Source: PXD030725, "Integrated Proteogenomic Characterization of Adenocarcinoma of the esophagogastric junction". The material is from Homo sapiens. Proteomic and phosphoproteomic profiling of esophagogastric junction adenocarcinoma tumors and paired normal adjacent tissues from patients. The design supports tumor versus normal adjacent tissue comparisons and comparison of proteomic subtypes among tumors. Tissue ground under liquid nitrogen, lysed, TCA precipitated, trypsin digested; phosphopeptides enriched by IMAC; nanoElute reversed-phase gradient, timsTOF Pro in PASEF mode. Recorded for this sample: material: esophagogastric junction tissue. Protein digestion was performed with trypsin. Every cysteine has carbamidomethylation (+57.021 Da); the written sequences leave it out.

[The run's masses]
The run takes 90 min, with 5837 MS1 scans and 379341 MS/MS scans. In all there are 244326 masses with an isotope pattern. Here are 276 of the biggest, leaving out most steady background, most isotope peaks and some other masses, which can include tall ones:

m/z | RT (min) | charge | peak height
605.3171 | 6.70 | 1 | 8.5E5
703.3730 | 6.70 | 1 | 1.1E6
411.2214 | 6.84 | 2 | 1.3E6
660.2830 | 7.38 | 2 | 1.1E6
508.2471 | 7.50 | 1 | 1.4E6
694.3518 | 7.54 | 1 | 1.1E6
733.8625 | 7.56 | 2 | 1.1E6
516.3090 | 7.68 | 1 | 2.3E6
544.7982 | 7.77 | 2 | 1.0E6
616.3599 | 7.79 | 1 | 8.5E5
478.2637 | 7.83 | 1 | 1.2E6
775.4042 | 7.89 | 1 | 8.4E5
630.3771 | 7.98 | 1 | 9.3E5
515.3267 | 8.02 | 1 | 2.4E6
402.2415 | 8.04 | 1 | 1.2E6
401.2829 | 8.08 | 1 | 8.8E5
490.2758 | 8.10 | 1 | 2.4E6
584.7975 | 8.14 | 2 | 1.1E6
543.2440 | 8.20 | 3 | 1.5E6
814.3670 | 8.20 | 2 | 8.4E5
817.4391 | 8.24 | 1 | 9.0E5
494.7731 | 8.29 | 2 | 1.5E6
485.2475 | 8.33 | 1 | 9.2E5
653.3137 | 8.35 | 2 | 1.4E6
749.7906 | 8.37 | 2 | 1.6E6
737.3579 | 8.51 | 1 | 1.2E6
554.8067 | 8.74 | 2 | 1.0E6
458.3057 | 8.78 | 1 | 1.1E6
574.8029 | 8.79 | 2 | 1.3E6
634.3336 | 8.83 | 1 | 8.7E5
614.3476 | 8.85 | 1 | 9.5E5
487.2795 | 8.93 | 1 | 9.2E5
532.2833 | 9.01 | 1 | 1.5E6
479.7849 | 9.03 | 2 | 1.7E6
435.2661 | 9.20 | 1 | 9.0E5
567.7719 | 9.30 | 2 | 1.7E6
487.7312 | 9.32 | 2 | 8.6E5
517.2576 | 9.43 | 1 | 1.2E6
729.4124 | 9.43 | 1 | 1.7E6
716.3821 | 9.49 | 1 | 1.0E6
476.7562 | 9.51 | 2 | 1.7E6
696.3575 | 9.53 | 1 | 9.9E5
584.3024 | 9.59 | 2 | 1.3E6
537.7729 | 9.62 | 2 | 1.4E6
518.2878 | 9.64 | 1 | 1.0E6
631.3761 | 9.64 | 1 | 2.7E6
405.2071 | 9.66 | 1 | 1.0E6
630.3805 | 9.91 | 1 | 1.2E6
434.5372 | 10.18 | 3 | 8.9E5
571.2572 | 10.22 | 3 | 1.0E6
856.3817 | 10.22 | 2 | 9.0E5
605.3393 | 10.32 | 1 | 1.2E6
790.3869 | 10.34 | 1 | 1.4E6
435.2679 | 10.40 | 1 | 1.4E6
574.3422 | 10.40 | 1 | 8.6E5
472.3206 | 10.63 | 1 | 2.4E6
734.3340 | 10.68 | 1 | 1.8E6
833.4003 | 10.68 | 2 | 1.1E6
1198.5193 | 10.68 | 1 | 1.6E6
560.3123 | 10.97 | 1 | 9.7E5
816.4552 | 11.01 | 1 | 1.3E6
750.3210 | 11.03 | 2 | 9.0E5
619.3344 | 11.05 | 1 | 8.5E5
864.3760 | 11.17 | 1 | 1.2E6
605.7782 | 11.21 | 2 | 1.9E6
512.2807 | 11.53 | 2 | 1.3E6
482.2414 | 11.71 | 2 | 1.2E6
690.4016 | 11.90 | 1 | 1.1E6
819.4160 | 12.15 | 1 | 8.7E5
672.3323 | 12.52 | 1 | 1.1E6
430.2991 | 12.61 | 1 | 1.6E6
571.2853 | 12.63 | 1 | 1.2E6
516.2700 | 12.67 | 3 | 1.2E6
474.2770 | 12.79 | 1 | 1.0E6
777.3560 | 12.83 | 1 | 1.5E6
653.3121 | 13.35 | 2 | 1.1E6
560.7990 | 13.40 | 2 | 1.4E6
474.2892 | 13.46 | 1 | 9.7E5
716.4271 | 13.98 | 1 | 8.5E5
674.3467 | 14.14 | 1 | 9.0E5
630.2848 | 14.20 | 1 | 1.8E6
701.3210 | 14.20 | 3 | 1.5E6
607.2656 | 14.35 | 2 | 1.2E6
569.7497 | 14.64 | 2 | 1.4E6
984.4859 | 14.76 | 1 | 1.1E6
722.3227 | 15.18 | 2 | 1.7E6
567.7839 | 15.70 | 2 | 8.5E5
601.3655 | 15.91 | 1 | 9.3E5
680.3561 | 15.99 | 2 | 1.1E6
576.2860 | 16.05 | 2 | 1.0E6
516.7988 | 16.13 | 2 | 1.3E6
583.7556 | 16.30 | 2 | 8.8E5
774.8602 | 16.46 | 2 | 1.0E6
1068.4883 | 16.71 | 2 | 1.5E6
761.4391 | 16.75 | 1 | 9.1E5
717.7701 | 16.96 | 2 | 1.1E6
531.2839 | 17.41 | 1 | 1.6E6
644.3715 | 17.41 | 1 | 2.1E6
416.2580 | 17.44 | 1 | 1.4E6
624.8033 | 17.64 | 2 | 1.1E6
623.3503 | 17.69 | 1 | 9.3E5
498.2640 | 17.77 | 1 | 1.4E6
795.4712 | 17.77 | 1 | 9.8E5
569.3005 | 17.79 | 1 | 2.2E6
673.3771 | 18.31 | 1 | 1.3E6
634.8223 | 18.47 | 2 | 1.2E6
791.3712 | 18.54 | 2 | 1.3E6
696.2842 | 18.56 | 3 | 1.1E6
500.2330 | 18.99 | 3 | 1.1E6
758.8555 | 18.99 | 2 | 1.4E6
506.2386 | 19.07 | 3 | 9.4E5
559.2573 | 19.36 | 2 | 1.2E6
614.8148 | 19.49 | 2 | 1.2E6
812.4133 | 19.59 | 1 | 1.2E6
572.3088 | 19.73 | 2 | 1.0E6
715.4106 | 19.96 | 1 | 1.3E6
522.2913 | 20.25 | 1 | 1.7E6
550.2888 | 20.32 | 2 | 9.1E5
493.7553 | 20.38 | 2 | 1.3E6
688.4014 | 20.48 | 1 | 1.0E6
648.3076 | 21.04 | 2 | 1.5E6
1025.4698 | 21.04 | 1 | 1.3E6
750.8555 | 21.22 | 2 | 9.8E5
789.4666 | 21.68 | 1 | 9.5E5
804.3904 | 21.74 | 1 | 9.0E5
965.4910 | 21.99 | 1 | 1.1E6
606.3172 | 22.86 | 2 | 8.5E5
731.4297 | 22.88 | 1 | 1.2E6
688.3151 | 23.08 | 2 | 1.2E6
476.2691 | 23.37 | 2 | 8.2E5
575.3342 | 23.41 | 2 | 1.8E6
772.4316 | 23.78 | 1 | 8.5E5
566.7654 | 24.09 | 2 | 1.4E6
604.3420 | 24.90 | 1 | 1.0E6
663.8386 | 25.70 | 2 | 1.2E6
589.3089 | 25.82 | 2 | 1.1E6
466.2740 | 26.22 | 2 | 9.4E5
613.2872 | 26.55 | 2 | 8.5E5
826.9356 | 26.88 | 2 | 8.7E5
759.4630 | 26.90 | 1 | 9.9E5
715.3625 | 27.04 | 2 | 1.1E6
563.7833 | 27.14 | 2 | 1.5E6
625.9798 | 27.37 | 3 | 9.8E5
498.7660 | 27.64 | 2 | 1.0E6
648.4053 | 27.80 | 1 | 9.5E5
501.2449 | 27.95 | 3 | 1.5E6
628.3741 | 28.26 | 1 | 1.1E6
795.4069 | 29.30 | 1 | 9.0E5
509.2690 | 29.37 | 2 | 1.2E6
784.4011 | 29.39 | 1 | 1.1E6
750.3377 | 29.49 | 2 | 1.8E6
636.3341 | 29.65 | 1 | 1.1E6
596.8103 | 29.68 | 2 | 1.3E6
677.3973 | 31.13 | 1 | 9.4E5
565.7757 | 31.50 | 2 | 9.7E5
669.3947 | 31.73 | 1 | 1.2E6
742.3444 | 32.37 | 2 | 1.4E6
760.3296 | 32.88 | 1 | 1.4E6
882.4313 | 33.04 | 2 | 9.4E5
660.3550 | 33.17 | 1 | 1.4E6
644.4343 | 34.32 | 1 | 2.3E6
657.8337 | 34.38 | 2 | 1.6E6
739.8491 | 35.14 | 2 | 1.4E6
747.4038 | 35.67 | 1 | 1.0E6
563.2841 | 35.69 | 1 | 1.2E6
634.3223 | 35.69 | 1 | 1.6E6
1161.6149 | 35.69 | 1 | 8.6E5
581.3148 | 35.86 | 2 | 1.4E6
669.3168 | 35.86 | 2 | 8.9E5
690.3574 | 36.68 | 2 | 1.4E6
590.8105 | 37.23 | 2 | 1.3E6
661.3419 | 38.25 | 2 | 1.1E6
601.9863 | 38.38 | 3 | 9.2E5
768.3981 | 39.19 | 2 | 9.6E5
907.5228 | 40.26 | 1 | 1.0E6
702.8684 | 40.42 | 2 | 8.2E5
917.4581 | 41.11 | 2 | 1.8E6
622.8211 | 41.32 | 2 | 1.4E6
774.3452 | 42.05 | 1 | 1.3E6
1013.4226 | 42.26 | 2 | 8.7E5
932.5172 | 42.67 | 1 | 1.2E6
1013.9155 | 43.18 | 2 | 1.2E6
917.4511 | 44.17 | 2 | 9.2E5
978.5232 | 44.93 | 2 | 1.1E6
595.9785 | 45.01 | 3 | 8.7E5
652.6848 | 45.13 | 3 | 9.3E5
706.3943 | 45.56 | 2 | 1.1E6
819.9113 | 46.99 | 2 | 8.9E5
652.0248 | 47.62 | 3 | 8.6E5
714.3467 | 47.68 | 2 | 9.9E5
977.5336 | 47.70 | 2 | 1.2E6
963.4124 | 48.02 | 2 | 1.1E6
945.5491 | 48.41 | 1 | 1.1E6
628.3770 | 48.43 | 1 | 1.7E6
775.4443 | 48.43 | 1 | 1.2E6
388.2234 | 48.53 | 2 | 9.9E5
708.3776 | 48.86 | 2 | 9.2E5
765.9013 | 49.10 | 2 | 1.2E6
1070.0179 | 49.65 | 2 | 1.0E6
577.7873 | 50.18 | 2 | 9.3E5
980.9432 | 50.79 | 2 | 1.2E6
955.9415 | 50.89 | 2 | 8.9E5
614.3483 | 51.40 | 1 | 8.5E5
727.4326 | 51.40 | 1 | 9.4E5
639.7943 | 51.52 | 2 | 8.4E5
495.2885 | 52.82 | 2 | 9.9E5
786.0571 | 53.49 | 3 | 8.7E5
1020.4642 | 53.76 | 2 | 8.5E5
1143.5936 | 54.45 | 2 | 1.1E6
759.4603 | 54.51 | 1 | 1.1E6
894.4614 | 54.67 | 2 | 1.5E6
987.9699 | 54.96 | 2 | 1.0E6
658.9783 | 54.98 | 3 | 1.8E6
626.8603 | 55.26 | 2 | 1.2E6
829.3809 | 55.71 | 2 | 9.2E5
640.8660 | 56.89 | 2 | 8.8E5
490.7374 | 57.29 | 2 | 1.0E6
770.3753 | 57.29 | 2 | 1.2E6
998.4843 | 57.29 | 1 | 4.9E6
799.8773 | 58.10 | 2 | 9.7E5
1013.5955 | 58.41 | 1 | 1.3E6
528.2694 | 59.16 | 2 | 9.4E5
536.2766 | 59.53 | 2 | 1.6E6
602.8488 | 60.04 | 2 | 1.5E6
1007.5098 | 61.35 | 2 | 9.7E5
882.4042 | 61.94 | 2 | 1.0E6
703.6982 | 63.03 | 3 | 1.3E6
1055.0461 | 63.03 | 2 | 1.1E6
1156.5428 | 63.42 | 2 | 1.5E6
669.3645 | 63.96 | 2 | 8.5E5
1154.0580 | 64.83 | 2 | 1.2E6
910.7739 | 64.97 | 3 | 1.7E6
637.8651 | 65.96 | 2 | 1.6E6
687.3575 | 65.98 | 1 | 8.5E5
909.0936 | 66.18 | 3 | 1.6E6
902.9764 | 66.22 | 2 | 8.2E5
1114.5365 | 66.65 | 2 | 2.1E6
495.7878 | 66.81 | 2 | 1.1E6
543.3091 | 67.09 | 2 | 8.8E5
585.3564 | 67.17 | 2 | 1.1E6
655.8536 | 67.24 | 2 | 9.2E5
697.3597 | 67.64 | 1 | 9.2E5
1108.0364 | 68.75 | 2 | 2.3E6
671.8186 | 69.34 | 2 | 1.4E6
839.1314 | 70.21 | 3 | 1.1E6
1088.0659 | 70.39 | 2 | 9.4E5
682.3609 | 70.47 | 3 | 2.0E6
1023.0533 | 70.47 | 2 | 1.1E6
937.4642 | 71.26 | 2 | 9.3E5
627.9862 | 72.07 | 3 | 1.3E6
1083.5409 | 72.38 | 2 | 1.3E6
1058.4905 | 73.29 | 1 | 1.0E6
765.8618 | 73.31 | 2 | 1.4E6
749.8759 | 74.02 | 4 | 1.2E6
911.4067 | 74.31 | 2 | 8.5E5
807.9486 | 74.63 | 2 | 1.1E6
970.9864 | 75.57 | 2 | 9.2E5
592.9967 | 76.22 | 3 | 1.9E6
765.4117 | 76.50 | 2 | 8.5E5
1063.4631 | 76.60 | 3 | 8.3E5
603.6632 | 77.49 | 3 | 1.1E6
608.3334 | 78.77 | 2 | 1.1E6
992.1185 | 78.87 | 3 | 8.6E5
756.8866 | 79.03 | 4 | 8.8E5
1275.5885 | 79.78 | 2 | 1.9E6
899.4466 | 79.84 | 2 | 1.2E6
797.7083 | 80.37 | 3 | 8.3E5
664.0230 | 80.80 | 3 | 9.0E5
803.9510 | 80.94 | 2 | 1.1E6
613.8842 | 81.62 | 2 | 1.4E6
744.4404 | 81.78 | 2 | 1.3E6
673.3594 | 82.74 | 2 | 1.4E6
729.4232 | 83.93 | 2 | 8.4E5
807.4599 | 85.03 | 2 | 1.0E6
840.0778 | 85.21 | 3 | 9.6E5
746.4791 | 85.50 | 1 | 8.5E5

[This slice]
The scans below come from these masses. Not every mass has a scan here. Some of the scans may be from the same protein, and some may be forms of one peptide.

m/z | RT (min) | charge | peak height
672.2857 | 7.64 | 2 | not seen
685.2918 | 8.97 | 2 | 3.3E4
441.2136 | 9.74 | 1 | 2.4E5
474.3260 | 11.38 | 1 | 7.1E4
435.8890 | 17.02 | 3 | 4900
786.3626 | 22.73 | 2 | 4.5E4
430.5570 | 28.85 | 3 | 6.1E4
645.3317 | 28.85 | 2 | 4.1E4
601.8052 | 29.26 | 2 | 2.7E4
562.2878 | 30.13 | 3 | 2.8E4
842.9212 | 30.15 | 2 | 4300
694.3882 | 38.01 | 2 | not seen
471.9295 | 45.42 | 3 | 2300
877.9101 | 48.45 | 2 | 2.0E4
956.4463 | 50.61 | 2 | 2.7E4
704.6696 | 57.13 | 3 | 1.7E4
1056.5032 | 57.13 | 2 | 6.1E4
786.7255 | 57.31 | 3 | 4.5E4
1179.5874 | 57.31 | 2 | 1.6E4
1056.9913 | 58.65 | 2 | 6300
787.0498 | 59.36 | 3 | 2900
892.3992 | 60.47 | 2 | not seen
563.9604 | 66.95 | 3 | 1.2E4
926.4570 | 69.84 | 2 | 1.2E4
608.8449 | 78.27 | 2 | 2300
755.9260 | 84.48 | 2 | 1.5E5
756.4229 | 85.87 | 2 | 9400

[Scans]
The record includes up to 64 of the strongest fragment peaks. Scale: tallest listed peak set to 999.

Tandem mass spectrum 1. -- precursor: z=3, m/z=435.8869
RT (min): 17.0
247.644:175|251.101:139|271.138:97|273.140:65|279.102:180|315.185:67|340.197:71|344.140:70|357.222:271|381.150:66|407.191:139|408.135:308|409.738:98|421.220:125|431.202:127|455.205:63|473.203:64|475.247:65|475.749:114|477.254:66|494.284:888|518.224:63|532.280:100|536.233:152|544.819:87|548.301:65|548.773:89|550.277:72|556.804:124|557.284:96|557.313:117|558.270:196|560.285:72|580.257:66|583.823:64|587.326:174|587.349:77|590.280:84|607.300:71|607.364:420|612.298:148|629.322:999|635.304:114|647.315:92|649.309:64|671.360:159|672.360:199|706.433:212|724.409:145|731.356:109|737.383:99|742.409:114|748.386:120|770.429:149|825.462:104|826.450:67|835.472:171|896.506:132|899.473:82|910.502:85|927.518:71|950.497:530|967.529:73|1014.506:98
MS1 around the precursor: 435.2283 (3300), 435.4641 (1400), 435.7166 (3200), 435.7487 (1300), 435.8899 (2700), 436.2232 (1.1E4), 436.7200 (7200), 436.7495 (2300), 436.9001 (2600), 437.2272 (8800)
Matched peaks: 357.222 y3-CH4SO, 407.191 b3, 421.220 y3, 494.284 y4-CH4SO, 518.224 b4-H2O, 536.233 b4, 607.364 y5-CH4SO, 635.304 b5, 671.360 y5, 706.433 y6-CH4SO, 731.356 b6-NH3, 748.386 b6, 770.429 y6, 835.472 y7-CH4SO, 899.473 y7, 950.497 y8-CH4SO, 1014.506 y8
Assignment: KYDEVLHM[Oxidation]VR [probable]
From: Coatomer subunit alpha (COPA, P53621)

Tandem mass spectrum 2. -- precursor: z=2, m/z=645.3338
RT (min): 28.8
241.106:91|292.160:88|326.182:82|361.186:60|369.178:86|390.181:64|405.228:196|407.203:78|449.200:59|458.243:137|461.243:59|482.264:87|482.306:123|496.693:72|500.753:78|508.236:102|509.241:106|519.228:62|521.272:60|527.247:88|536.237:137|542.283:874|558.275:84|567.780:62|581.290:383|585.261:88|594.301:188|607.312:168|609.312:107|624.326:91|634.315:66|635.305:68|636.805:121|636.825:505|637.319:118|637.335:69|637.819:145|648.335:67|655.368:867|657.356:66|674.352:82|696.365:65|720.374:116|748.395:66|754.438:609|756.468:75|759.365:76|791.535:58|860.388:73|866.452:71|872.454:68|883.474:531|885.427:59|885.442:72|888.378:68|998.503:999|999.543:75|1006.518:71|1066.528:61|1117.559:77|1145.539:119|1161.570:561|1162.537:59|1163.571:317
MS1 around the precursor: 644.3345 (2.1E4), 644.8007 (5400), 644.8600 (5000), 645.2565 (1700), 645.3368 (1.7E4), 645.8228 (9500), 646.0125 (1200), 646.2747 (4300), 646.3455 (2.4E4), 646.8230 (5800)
Relative to scan 1, this peptide measures about 15.99 Da lighter. The peaks in common include that scan's b4, b5 and b6. Moved by the same mass: that scan's y3 to 405.228, y5 to 655.368, y6 to 754.438, y7 to 883.474, y8 to 998.503.
Matched peaks: 292.160 b2, 405.228 y3, 508.236 a4, 536.237 b4, 542.283 y4, 558.275 b9²⁺, 581.290 y9²⁺, 635.305 b5, 636.825 precursor-NH3²⁺, 655.368 y5, 748.395 b6, 754.438 y6, 866.452 y7-NH3, 883.474 y7, 885.442 b7, 998.503 y8, 1161.570 y9
Assignment: KYDEVLHMVR [secure]
From: Coatomer subunit alpha (COPA, P53621)

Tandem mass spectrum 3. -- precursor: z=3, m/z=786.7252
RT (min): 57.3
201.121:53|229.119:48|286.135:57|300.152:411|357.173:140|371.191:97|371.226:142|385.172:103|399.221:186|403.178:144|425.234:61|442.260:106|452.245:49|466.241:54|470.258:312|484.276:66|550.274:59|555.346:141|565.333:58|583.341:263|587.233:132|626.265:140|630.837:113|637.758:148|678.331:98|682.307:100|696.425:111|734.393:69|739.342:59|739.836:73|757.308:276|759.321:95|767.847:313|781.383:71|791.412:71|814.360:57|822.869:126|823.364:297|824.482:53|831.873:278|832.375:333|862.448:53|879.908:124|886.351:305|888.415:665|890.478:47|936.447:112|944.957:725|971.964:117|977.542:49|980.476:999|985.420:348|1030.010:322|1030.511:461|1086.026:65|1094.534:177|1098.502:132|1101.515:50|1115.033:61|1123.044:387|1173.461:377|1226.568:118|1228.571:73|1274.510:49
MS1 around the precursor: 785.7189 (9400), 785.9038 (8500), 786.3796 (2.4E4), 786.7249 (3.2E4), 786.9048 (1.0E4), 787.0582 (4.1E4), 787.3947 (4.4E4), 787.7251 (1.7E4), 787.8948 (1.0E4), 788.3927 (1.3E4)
Matched peaks: 201.121 EV-CO internal, 229.119 EV internal, 300.152 b3, 357.173 GEVA internal, 371.226 a4, 399.221 b4, 452.245 b5-H2O, 466.241 y3, 470.258 b5, 555.346 a6, 565.333 b6-H2O, 583.341 b6, 626.265 y4, 630.837 b12²⁺, 682.307 y10²⁺, 696.425 b7, 739.342 y11²⁺, 757.308 y5, 767.847 y12²⁺, 822.869 y13-H2O²⁺, 823.364 y13-NH3²⁺, 824.482 b8, 831.873 y13²⁺, 832.375 y13²⁺ M+1, 879.908 y14-NH3²⁺, 886.351 y6, 888.415 y14²⁺, 936.447 y15-NH3²⁺, 944.957 y15²⁺, 971.964 y16-NH3²⁺, 977.542 b10-H2O, 980.476 y16²⁺, 985.420 y7, 1030.010 y17²⁺, 1030.511 y17²⁺ M+1, 1086.026 y18-NH3²⁺, 1094.534 y18²⁺, 1098.502 y8, 1123.044 y19²⁺, 1226.568 y9
Assignment: LGEVALLQGNHQIVEMCYQR [secure]
From: Coatomer subunit alpha (COPA, P53621)

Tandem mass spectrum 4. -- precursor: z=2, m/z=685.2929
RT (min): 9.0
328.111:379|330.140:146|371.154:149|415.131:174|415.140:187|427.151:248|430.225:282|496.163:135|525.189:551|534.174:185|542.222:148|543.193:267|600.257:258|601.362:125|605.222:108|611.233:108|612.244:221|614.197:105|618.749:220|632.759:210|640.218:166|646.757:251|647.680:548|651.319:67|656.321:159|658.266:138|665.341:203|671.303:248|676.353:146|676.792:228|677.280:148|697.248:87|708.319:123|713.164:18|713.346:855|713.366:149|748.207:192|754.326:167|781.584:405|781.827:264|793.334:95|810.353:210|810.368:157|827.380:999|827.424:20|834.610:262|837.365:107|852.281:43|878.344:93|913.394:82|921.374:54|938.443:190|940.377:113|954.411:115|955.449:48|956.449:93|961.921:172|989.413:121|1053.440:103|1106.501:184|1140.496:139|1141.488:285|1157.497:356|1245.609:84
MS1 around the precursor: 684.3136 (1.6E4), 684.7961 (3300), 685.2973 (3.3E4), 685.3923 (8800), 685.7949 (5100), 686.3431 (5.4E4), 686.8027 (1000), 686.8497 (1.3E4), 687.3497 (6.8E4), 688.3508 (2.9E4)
Matched peaks: 328.111 b3, 330.140 SQN internal, 415.140 b4, 430.225 y4, 525.189 b5-H2O, 543.193 b5, 640.218 b6-NH3, 676.792 precursor-NH3²⁺, 713.346 y7, 810.368 y8-NH3, 827.380 y8, 852.281 b8-NH3, 955.449 y9, 1157.497 y11
Assignment: [Delta:H(2)C(2)]-DADSQNPDAPEGK [probable]
From: Coatomer subunit alpha (COPA, P53621)

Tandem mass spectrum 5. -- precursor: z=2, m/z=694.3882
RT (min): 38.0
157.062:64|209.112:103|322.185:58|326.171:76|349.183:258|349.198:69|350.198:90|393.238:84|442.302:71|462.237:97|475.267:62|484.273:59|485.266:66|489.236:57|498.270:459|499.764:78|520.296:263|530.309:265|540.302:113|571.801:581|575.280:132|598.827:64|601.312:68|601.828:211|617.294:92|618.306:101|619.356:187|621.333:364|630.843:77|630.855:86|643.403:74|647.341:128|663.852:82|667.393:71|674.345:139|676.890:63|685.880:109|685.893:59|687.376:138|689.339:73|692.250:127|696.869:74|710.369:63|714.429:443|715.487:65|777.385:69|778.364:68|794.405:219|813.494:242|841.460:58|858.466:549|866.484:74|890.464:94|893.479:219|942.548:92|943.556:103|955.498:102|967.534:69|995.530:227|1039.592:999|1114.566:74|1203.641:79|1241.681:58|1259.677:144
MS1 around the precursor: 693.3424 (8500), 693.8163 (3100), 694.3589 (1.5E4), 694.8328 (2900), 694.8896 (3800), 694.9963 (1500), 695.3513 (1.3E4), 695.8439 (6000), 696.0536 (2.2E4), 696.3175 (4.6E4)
Matched peaks: 322.185 ALH internal, 326.171 PEV internal, 349.183 b3, 489.236 YPEV internal, 498.270 b9²⁺, 520.296 y9²⁺, 530.309 y4, 571.801 b10²⁺, 575.280 b5, 601.828 y10²⁺, 621.333 b11²⁺, 643.403 y5, 674.345 b6, 685.880 precursor-NH3²⁺, 714.429 y6, 813.494 y7, 841.460 b8-NH3, 858.466 b8, 942.548 y8, 943.556 y8 M+1, 967.534 a9, 995.530 b9, 1039.592 y9, 1241.681 b11, 1259.677 y11
Assignment: KGYPEVALHFVK [secure]
From: Coatomer subunit alpha (COPA, P53621)

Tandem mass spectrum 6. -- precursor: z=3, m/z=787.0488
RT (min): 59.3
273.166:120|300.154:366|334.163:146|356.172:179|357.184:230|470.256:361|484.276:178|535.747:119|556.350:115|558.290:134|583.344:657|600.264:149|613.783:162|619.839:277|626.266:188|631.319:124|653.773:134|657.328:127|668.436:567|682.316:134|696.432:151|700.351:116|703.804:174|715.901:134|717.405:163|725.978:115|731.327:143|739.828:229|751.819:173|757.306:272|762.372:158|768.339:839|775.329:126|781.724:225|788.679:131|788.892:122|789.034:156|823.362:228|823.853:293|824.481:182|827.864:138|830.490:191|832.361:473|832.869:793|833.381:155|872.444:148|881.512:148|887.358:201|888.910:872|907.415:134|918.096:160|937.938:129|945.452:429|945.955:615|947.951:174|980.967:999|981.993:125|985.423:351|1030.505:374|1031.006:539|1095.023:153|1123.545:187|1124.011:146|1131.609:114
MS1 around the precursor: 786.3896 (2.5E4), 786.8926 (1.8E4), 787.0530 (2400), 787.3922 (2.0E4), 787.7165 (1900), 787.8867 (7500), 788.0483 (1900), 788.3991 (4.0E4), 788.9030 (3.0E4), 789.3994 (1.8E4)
Relative to scan 3, this peptide measures about 0.97 Da heavier. Shared peaks include scan 3's b5, b6, b7, b8, y4, y5, y7 and y10²⁺. Shifted by that mass, divided by the ion's charge: that scan's b12²⁺ to 631.319, y11²⁺ to 739.828, y12²⁺ to 768.339, y13²⁺ to 832.361, y14²⁺ to 888.910.
Matched peaks: 300.154 b3, 470.256 b5, 558.290 b11-H2O²⁺, 583.344 b6, 613.783 y9²⁺, 626.266 y4, 631.319 b12²⁺, 668.436 a7, 682.316 y10²⁺, 696.432 b7, 731.327 y11-NH3²⁺, 739.828 y11²⁺, 757.306 y5, 768.339 y12²⁺, 823.362 y13-H2O²⁺, 823.853 y13-NH3²⁺, 824.481 b8, 832.361 y13²⁺, 832.869 y13²⁺ M+1, 881.512 b9, 888.910 y14²⁺, 945.452 y15²⁺, 945.955 y15²⁺ M+1, 980.967 y16²⁺, 985.423 y7, 1030.505 y17²⁺, 1031.006 y17²⁺ M+1, 1095.023 y18²⁺, 1123.545 y19²⁺
Assignment: LGEVALLQGN[Deamidated]HQIVEMCYQR [probable]
From: Coatomer subunit alpha (COPA, P53621)

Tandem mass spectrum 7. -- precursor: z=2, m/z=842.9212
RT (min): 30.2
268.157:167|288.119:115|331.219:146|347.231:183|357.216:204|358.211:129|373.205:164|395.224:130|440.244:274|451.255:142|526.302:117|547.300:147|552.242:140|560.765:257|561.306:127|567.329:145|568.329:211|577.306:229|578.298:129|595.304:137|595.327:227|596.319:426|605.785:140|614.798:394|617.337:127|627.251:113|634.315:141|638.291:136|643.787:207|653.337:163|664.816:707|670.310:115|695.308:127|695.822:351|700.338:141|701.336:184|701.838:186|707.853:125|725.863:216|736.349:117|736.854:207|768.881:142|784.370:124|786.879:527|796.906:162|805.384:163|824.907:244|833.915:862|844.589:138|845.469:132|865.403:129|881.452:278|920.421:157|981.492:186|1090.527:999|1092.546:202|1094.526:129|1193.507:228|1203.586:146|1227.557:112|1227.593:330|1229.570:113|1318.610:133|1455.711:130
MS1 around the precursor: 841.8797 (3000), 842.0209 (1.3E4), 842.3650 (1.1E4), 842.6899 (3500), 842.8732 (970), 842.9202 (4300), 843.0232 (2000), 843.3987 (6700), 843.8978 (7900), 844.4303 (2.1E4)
Matched peaks: 288.119 AES internal, 347.231 y3, 357.216 b4, 440.244 b5-H2O, 547.300 y5, 560.765 b11-H2O²⁺, 567.329 a6, 577.306 b6-H2O, 595.327 b6, 605.785 y11-NH3²⁺, 664.816 y12²⁺, 700.338 y13²⁺, 805.384 y7, 833.915 precursor-H2O²⁺, 920.421 y8, 1090.527 y10, 1227.593 y11
Assignment: LTAATHGLDEEAESLK [secure]
From: Coatomer subunit alpha (COPA, P53621)

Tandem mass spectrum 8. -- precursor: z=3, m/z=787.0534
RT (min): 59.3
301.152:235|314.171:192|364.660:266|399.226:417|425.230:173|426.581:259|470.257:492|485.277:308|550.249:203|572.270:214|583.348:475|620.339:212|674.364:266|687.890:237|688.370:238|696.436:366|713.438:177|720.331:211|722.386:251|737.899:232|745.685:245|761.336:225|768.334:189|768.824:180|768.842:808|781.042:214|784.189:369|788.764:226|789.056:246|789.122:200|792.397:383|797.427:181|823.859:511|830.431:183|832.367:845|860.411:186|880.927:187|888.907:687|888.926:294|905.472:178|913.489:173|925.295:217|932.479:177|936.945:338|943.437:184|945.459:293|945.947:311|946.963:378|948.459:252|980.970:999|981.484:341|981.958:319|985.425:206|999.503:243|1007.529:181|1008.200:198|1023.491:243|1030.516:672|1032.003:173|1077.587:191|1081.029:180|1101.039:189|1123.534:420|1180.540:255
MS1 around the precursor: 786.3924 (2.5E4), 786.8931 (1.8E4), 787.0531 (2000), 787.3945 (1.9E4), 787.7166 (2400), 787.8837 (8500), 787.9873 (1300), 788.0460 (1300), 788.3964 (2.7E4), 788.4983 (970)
Same precursor as scan 6 and at about the same time. Recurring here: that scan's y7, y12²⁺, y13²⁺, y14²⁺, y15²⁺, y16²⁺, y17²⁺ and y19²⁺.
Matched peaks: 399.226 b4, 470.257 b5, 583.348 b6, 696.436 b7, 768.334 y12²⁺, 781.042 precursor-H2O³⁺, 823.859 y13-NH3²⁺, 832.367 y13²⁺, 888.907 y14²⁺, 936.945 y15-NH3²⁺, 945.459 y15²⁺, 980.970 y16²⁺, 985.425 y7, 1030.516 y17²⁺, 1123.534 y19²⁺
Assignment: LGEVALLQGN[Deamidated]HQIVEMCYQR [uncertain] or LGEVALLQGNHQ[Deamidated]IVEMCYQR [outside chance]
Same sequence; the site is what is uncertain.
From: Coatomer subunit alpha (COPA, P53621)

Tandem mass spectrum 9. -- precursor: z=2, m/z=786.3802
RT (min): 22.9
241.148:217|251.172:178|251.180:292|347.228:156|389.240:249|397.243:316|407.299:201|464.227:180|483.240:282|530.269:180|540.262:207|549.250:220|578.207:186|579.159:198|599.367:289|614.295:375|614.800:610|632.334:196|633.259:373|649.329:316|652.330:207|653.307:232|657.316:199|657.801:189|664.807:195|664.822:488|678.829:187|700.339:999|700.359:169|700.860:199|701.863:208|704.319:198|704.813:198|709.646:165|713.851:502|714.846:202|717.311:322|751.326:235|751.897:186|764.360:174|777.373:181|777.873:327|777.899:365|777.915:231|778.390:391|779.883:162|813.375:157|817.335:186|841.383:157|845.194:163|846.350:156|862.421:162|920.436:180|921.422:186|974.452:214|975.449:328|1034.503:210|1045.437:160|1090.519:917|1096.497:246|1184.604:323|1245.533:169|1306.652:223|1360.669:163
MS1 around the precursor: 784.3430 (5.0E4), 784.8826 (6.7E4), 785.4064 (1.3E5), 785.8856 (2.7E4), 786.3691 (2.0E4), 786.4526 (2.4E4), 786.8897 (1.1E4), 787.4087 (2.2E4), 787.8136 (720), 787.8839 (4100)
Compared with scan 7, the neutral mass is about 113.08 Da lighter. Shared peaks include scan 7's y3, y8, y10, y12²⁺ and y13²⁺.
Matched peaks: 347.228 y3, 464.227 b5-H2O, 614.295 y11²⁺, 652.330 b7, 664.822 y12²⁺, 700.339 y13²⁺, 704.319 b14-H2O²⁺, 777.373 precursor-H2O²⁺, 777.873 precursor-NH3²⁺, 920.436 y8, 1090.519 y10, 1096.497 b11
Assignment: TAATHGLDEEAESLK [secure]
From: Coatomer subunit alpha (COPA, P53621)

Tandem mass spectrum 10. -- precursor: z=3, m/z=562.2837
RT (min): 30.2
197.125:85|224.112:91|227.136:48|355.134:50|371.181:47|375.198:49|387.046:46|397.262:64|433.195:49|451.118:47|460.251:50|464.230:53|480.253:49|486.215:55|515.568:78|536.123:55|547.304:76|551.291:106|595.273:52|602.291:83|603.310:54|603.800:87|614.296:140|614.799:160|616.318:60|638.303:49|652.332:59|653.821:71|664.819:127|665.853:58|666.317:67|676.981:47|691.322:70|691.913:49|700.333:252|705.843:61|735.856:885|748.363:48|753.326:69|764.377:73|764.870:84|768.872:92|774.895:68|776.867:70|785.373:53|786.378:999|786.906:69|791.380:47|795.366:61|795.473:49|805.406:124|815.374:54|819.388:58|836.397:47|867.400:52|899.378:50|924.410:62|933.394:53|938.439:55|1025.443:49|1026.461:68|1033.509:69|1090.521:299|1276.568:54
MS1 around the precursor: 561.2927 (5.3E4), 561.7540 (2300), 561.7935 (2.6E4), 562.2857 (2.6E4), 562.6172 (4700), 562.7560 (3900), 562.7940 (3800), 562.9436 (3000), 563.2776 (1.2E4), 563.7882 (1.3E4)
The same neutral mass as scan 7, in a different charge state and at about the same time. Shared peaks include that scan's y5, y10, y12²⁺ and y13²⁺.
Matched peaks: 197.125 b2-H2O, 547.304 y5, 614.296 y11²⁺, 614.799 y11²⁺ M+1, 652.332 b7, 664.819 y12²⁺, 691.322 y13-H2O²⁺, 700.333 y13²⁺, 735.856 y14²⁺, 786.378 y15²⁺, 805.406 y7, 1033.509 y9, 1090.521 y10
Assignment: LTAATHGLDEEAESLK [secure]
From: Coatomer subunit alpha (COPA, P53621)

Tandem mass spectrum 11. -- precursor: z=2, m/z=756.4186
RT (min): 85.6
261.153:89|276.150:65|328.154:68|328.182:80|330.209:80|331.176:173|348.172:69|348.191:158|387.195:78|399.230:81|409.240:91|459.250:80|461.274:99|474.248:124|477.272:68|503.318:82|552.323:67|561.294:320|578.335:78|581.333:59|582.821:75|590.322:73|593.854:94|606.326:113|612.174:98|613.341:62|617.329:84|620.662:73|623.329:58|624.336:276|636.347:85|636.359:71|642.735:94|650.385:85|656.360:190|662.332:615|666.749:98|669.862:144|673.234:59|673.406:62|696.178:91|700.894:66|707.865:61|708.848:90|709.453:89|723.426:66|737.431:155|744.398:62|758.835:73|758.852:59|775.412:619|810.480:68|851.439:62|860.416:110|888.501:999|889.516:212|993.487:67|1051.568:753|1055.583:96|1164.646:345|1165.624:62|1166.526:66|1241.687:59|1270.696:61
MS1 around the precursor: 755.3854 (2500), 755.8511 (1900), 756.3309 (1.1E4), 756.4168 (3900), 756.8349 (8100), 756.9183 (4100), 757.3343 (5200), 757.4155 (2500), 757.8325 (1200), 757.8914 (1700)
Matched peaks: 348.191 b3, 461.274 b4, 503.318 LYLI internal, 561.294 y5, 582.821 y10²⁺, 606.326 b5-H2O, 624.336 b5, 656.360 y11²⁺, 662.332 y6, 737.431 b6, 775.412 y7, 888.501 y8, 1051.568 y9, 1164.646 y10
Assignment: LSFLYLITGN[Deamidated]LEK [probable]
From: Coatomer subunit alpha (COPA, P53621)

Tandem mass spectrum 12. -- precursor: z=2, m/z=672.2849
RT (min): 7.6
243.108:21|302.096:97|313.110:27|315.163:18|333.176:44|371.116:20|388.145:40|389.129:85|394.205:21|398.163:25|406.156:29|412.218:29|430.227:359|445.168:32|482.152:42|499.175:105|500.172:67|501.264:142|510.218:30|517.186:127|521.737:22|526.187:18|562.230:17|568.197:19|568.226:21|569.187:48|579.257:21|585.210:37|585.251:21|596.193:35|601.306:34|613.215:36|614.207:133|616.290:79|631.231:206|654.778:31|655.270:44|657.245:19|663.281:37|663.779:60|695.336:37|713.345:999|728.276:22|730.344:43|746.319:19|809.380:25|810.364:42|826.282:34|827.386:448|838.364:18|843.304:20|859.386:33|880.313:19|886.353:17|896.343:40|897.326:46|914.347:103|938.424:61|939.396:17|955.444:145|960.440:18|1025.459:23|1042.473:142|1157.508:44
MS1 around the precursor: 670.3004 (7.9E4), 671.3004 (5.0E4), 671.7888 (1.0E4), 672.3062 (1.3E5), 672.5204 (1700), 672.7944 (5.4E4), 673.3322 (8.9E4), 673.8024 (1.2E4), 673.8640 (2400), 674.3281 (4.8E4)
Against scan 4, this peptide measures about 26.02 Da lighter. Shared peaks include that scan's y4, y7, y8, y9 and y11. Shifted by that mass: that scan's b3 to 302.096, b4 to 389.129, b5 to 517.186.
Matched peaks: 243.108 QN internal, 302.096 b3, 315.163 y3-H2O, 333.176 y3, 371.116 b4-H2O, 389.129 b4, 398.163 NPDA internal, 412.218 y4-H2O, 430.227 y4, 445.168 DSQN internal, 499.175 b5-H2O, 501.264 y5, 510.218 PDAPE internal, 517.186 b5, 521.737 y10²⁺, 579.257 y11²⁺, 613.215 b6-H2O, 614.207 b6-NH3, 616.290 y6, 631.231 b6, 663.281 precursor-H2O²⁺, 663.779 precursor-NH3²⁺, 695.336 y7-H2O, 713.345 y7, 728.276 b7, 809.380 y8-H2O, 810.364 y8-NH3, 826.282 b8-NH3, 827.386 y8, 843.304 b8, 886.353 a9, 896.343 b9-H2O, 897.326 b9-NH3, 914.347 b9, 938.424 y9-NH3, 955.444 y9, 1025.459 y10-NH3, 1042.473 y10, 1157.508 y11
Assignment: DADSQNPDAPEGK [secure]
From: Coatomer subunit alpha (COPA, P53621)

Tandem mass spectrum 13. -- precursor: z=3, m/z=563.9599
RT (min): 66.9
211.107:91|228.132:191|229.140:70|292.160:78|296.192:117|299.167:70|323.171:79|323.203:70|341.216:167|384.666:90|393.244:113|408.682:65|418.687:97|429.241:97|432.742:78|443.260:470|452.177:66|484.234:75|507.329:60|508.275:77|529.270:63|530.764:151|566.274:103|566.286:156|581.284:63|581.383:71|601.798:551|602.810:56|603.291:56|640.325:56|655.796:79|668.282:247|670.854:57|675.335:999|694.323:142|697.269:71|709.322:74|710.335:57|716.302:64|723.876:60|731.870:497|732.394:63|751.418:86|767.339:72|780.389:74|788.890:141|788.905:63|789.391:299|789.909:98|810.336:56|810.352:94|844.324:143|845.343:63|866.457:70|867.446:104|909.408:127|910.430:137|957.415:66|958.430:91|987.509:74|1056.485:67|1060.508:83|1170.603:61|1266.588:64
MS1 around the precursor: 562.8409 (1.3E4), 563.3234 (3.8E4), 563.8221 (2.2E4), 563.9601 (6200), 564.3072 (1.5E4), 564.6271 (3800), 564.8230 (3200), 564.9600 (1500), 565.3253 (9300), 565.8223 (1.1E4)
Matched peaks: 211.107 b2-NH3, 228.132 b2, 323.203 b3-H2O, 341.216 b3, 393.244 y3, 530.764 y10²⁺, 566.286 y11²⁺, 601.798 y12²⁺, 640.325 b13-H2O²⁺, 675.335 y13²⁺, 731.870 y14²⁺, 751.418 y7, 780.389 y15-NH3²⁺, 788.905 y15²⁺, 866.457 y8, 1060.508 y10
Assignment: LNLFAAGHDGGMIVFK [secure]
From: Coatomer subunit alpha (COPA, P53621)

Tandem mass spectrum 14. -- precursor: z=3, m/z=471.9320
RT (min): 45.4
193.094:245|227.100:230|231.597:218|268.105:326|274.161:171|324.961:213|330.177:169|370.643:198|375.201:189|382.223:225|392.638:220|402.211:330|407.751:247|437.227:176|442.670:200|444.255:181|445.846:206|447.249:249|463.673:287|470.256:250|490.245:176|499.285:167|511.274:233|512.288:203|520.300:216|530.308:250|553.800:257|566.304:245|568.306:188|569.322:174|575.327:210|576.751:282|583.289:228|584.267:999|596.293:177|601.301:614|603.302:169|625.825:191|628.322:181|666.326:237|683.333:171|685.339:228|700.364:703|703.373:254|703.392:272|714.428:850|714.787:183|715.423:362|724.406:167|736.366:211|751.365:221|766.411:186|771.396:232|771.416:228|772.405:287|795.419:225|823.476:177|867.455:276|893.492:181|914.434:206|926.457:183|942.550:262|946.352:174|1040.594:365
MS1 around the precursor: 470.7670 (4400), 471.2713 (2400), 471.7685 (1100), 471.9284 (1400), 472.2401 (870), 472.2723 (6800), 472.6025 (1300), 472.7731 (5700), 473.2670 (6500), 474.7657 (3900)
Relative to scan 5, this peptide measures about 26.01 Da heavier. Shared peaks include scan 5's y4, y6, y8 and y9²⁺. Moved by the same mass, divided by the ion's charge: that scan's b3 to 375.201, b5 to 601.301, b6 to 700.364, b9²⁺ to 511.274.
Matched peaks: 375.201 b3, 511.274 b9²⁺, 520.300 y9²⁺, 530.308 y4, 583.289 b5-H2O, 584.267 b5-NH3, 601.301 b5, 625.825 b11-NH3²⁺, 683.333 b6-NH3, 700.364 b6, 714.428 y6, 771.396 b7, 867.455 b8-NH3, 942.550 y8
Assignment: [Delta:H(2)C(2)]-KGYPEVALHFVK [favoured]
From: Coatomer subunit alpha (COPA, P53621), if the peptide is right

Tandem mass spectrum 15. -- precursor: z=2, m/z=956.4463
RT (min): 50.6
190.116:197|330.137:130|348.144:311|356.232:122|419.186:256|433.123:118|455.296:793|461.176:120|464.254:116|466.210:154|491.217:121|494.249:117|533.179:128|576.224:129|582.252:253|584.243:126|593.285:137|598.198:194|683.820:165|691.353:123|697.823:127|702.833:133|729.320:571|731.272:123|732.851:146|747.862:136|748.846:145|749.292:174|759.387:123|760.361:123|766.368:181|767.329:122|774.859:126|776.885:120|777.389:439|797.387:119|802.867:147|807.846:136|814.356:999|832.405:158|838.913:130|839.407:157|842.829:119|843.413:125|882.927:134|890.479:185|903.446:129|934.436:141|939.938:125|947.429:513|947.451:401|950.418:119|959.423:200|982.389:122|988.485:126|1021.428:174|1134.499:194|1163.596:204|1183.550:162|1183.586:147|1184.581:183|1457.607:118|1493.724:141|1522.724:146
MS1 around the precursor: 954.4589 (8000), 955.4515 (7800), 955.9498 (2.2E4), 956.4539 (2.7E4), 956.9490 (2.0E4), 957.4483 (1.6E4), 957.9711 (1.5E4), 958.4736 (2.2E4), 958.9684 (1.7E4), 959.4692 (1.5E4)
Matched peaks: 330.137 y4-H2O, 356.232 b3, 419.186 y5, 455.296 b4, 582.252 y6, 729.320 y7, 802.867 b14-NH3²⁺, 947.451 precursor-H2O²⁺, 1183.586 b10, 1184.581 b10 M+1, 1457.607 y13, 1493.724 b12
Assignment: KVQVPNCDEIFYAGTGN [uncertain]
From: Coatomer subunit alpha (COPA, P53621), if the peptide is right

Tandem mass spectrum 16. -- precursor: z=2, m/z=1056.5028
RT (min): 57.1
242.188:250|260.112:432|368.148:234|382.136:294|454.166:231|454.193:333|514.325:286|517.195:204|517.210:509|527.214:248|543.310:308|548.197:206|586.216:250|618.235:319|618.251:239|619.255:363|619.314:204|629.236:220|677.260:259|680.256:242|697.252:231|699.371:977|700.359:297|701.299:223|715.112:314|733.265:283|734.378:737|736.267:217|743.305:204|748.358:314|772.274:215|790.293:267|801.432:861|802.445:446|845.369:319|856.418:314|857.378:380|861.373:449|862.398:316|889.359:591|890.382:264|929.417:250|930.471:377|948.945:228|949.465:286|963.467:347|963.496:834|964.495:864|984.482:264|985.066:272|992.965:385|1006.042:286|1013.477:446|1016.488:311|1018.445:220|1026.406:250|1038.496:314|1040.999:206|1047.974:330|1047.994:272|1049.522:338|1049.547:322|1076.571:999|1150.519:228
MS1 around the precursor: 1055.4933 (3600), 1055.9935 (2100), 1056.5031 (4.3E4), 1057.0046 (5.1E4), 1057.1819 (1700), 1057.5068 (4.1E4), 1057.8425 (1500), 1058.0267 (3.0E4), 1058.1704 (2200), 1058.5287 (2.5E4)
Matched peaks: 517.210 b5, 699.371 y6, 733.265 b7, 772.274 b8-H2O, 790.293 b8, 889.359 b9, 948.945 y16²⁺, 963.496 y8, 964.495 y8 M+1, 984.482 y17²⁺, 1018.445 b10-H2O, 1047.994 precursor-NH3²⁺, 1076.571 y9
Assignment: SGAWDESGVFIYTTSNHIK [secure]
From: Coatomer subunit alpha (COPA, P53621)

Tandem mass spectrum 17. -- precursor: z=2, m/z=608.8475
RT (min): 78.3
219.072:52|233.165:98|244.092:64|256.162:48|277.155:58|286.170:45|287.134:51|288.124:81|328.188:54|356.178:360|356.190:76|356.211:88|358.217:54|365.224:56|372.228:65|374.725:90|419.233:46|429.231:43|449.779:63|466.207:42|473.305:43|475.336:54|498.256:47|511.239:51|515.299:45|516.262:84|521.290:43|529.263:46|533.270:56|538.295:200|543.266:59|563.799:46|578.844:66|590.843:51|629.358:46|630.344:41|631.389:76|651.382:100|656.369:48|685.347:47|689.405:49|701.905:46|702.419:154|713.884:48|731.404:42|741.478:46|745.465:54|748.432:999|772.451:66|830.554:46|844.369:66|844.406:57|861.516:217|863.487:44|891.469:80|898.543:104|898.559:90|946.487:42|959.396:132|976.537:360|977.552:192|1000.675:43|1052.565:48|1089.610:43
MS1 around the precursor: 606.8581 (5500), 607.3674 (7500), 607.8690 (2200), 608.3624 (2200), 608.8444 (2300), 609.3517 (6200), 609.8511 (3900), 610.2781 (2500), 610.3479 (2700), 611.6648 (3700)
Matched peaks: 277.155 IY internal, 328.188 a3, 356.178 b3, 374.725 y6²⁺, 538.295 y4, 651.382 y5, 731.404 y6-NH3, 748.432 y6, 861.516 y7, 976.537 y8, 1089.610 y9
Assignment: [Delta:H(2)C(2)]-TLDLPIYVTR [probable]
From: Coatomer subunit alpha (COPA, P53621)

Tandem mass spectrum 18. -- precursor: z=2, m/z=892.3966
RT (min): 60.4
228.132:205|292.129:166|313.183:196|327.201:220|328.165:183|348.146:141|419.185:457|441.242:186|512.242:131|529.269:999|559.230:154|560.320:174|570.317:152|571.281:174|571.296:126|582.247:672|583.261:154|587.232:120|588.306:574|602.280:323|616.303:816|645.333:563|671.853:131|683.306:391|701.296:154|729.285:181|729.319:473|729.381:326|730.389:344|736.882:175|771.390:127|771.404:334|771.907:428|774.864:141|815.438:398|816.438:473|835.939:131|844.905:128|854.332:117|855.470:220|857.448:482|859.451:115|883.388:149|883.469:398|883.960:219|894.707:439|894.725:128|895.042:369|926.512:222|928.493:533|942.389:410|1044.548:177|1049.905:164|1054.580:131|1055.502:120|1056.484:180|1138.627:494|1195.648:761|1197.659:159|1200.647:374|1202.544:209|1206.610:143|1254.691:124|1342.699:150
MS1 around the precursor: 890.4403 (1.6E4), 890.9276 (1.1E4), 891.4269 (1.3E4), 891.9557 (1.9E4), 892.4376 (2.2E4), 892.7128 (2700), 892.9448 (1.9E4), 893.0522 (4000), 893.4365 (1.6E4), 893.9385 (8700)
Matched peaks: 228.132 b2, 327.201 b3, 348.146 y4, 419.185 y5, 582.247 y6, 729.319 y7, 883.388 precursor-H2O²⁺, 942.389 b8, 1202.544 b10
Assignment: VQVPNCDEIFYAGTGN [probable]
From: Coatomer subunit alpha (COPA, P53621)

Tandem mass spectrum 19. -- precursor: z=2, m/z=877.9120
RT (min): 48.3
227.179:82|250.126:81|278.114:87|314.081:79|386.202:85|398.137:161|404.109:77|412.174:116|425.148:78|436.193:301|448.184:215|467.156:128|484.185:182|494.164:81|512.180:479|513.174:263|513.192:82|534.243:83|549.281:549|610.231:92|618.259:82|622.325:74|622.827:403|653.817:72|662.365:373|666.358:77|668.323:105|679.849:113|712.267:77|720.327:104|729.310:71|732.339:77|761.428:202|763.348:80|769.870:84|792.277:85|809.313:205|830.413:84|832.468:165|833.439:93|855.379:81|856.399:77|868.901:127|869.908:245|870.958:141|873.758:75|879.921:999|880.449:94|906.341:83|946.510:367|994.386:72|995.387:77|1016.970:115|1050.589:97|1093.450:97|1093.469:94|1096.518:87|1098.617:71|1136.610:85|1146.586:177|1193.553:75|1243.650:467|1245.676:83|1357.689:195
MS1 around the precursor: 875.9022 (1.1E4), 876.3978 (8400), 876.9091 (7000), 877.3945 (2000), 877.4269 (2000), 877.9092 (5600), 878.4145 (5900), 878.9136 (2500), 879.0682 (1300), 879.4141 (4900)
Matched peaks: 278.114 YN internal, 398.137 b3, 436.193 y3, 448.184 b4-CH4SO, 484.185 a4, 494.164 b4-H2O, 512.180 b4, 549.281 y4, 622.325 y11²⁺, 662.365 y5, 761.428 y6, 792.277 b7-NH3, 809.313 b7, 832.468 y7, 868.901 precursor-H2O²⁺, 906.341 b8-NH3, 946.510 y8, 994.386 b9, 995.387 b9 M+1, 1093.469 b10, 1146.586 y10, 1243.650 y11, 1357.689 y12
Assignment: M[Oxidation]SYNPAENAVLLCTR [secure]
From: Coatomer subunit alpha (COPA, P53621)

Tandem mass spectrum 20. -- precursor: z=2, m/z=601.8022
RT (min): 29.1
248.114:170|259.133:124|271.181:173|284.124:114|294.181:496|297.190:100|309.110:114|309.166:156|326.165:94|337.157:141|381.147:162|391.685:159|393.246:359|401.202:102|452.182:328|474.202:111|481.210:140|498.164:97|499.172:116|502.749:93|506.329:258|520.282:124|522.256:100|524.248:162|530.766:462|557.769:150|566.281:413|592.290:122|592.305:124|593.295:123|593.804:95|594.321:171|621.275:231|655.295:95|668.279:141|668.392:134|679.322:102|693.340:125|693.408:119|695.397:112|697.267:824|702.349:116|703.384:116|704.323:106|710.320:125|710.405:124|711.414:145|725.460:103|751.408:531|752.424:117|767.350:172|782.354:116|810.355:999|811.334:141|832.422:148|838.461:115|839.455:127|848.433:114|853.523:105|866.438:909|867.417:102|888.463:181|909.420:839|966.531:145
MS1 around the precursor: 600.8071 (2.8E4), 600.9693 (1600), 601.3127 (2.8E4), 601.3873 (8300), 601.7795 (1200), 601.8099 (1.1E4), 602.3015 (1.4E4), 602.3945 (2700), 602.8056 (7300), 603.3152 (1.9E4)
Relative to scan 13, this peptide measures about 487.27 Da lighter. Shared peaks include scan 13's y3, y7, y8, y10²⁺ and y11²⁺.
Matched peaks: 294.181 y2, 309.166 a4, 337.157 b4, 381.147 AGHD internal, 393.246 y3, 452.182 b5, 506.329 y4, 522.256 y10-NH3²⁺, 530.766 y10²⁺, 557.769 y11-NH3²⁺, 566.281 y11²⁺, 593.295 precursor-NH3²⁺, 697.267 b8, 751.408 y7, 782.354 a9, 810.355 b9, 848.433 y8-H2O, 866.438 y8, 909.420 b10
Assignment: AAGHDGGMIVFK [secure]
From: Coatomer subunit alpha (COPA, P53621)

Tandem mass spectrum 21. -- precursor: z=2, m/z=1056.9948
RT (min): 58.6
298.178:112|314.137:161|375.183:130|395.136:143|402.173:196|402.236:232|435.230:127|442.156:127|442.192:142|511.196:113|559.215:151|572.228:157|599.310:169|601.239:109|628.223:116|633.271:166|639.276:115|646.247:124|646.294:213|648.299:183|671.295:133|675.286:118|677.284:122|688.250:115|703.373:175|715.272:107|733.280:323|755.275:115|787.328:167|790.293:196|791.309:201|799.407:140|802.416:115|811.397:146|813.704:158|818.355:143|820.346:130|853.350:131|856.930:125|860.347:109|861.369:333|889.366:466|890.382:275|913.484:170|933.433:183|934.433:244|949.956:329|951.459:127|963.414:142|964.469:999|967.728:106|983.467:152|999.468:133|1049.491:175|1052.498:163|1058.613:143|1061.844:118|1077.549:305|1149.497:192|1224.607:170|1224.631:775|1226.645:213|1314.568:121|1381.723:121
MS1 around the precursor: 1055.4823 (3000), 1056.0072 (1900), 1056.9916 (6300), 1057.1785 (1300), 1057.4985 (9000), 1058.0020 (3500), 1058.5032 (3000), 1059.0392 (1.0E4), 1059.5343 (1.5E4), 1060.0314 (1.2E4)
Against scan 16, this peptide measures about 0.98 Da heavier. The peaks in common include scan 16's b7, b8 and b9. Moved by the same mass: that scan's y8 to 964.469, y9 to 1077.549.
Matched peaks: 402.173 b4, 599.310 y5, 646.247 b6, 715.272 b7-H2O, 733.280 b7, 790.293 b8, 861.369 a9, 889.366 b9, 964.469 y8, 1077.549 y9, 1224.631 y10
Assignment: SGAWDESGVFIYTTSN[Deamidated]HIK [favoured]
From: Coatomer subunit alpha (COPA, P53621), if the peptide is right

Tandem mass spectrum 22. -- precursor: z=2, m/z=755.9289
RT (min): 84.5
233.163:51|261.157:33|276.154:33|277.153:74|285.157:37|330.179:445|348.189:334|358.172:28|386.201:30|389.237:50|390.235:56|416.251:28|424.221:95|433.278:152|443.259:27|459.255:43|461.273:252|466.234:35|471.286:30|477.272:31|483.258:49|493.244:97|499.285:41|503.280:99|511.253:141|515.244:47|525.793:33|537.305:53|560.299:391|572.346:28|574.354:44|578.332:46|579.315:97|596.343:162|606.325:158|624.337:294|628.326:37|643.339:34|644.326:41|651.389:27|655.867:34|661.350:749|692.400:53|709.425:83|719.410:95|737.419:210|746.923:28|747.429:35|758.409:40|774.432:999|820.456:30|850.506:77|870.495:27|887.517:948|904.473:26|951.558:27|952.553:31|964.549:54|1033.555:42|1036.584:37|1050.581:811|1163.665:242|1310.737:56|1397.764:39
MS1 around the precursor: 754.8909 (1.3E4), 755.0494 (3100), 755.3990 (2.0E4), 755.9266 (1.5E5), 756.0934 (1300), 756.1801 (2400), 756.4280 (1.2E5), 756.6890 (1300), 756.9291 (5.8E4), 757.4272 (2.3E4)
Against scan 11, the neutral mass is about 0.98 Da lighter. The peaks in common include scan 11's b3, b4, b5 and b6. Shifted by that mass: that scan's y6 to 661.350, y7 to 774.432, y8 to 887.517, y9 to 1050.581, y10 to 1163.665.
Matched peaks: 233.163 FL-CO internal, 261.157 FL internal, 276.154 y2, 277.153 LY internal, 330.179 b3-H2O, 348.189 b3, 386.201 ITGN internal, 389.237 y3, 390.235 LYL internal, 424.221 FLY internal, 433.278 a4, 443.259 b4-H2O, 461.273 b4, 503.280 y4, 511.253 SFLY internal, 525.793 y9²⁺, 537.305 FLYL internal, 560.299 y5, 596.343 a5, 606.325 b5-H2O, 624.337 b5, 643.339 y6-H2O, 644.326 y6-NH3, 655.867 y11²⁺, 661.350 y6, 709.425 a6, 719.410 b6-H2O, 737.419 b6, 746.923 precursor-H2O²⁺, 747.429 precursor-H2O²⁺ M+1, 774.432 y7, 850.506 b7, 870.495 y8-NH3, 887.517 y8, 951.558 b8, 952.553 b8 M+1, 1033.555 y9-NH3, 1050.581 y9, 1163.665 y10, 1310.737 y11, 1397.764 y12
Assignment: LSFLYLITGNLEK [secure]
From: Coatomer subunit alpha (COPA, P53621)

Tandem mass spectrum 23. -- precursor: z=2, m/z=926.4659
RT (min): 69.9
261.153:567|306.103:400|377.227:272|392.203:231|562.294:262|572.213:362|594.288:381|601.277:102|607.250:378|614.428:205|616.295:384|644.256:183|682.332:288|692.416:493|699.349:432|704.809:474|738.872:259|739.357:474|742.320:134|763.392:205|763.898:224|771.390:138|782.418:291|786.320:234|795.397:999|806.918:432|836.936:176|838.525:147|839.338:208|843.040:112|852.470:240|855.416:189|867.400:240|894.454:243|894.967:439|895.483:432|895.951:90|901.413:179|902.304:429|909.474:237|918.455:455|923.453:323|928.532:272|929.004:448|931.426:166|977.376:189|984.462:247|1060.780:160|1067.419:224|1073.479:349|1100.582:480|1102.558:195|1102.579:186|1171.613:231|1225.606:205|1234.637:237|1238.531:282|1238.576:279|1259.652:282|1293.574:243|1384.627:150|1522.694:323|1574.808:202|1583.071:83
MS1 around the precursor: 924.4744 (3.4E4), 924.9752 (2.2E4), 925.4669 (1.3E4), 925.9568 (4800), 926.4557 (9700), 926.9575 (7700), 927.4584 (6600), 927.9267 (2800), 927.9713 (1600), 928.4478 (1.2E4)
Matched peaks: 594.288 b4, 614.428 y6, 704.809 b12²⁺, 738.872 y13²⁺, 795.397 y14²⁺, 838.525 y8, 867.400 b7, 1100.582 y10, 1171.613 y11, 1238.531 b10
Assignment: YVIW[Dioxidation]SADM[Oxidation]SHVALLAK [probable]
From: Coatomer subunit alpha (COPA, P53621)

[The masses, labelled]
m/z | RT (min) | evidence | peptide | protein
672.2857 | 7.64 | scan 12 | DADSQNPDAPEGK | COPA
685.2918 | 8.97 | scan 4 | [Delta:H(2)C(2)]-DADSQNPDAPEGK | COPA
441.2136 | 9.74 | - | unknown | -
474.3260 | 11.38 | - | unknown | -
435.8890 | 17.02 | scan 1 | KYDEVLHM[Oxidation]VR | COPA
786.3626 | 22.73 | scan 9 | TAATHGLDEEAESLK | COPA
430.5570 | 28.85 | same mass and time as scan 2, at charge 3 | KYDEVLHMVR | COPA
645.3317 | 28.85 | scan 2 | KYDEVLHMVR | COPA
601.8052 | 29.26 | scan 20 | AAGHDGGMIVFK | COPA
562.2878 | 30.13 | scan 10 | LTAATHGLDEEAESLK | COPA
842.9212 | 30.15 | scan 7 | LTAATHGLDEEAESLK | COPA
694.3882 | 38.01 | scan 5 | KGYPEVALHFVK | COPA
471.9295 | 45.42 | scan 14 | [Delta:H(2)C(2)]-KGYPEVALHFVK (uncertain) | COPA, if the peptide is right
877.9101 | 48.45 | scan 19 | M[Oxidation]SYNPAENAVLLCTR | COPA
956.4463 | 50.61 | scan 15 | KVQVPNCDEIFYAGTGN (uncertain) | COPA, if the peptide is right
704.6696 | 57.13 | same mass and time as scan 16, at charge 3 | SGAWDESGVFIYTTSNHIK | COPA
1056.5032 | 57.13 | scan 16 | SGAWDESGVFIYTTSNHIK | COPA
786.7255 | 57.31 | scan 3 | LGEVALLQGNHQIVEMCYQR | COPA
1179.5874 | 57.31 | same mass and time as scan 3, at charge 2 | LGEVALLQGNHQIVEMCYQR | COPA
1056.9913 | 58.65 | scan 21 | SGAWDESGVFIYTTSN[Deamidated]HIK (uncertain) | COPA, if the peptide is right
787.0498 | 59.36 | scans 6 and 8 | LGEVALLQGN[Deamidated]HQIVEMCYQR | COPA
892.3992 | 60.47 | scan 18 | VQVPNCDEIFYAGTGN | COPA
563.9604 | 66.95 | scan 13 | LNLFAAGHDGGMIVFK | COPA
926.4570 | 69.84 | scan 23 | YVIW[Dioxidation]SADM[Oxidation]SHVALLAK | COPA
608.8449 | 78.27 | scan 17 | [Delta:H(2)C(2)]-TLDLPIYVTR | COPA
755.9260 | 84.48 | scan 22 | LSFLYLITGNLEK | COPA
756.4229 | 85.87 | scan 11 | LSFLYLITGN[Deamidated]LEK | COPA

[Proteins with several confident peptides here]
- Scans 1, 2, 3, 4, 5, 6, 7, 8, 9, 10, 11, 12, 13, 16, 17, 18, 19, 20, 22 and 23: 14 peptides of Coatomer subunit alpha (COPA, P53621). These scans cover residues 303-318, 368-382, 399-411, 448-463, 493-508, 532-550, 563-572, 607-616, 632-643, 677-696, 703-715 and 760-775 of its 1224 residues. Scans 14, 15 and 21 may belong here too.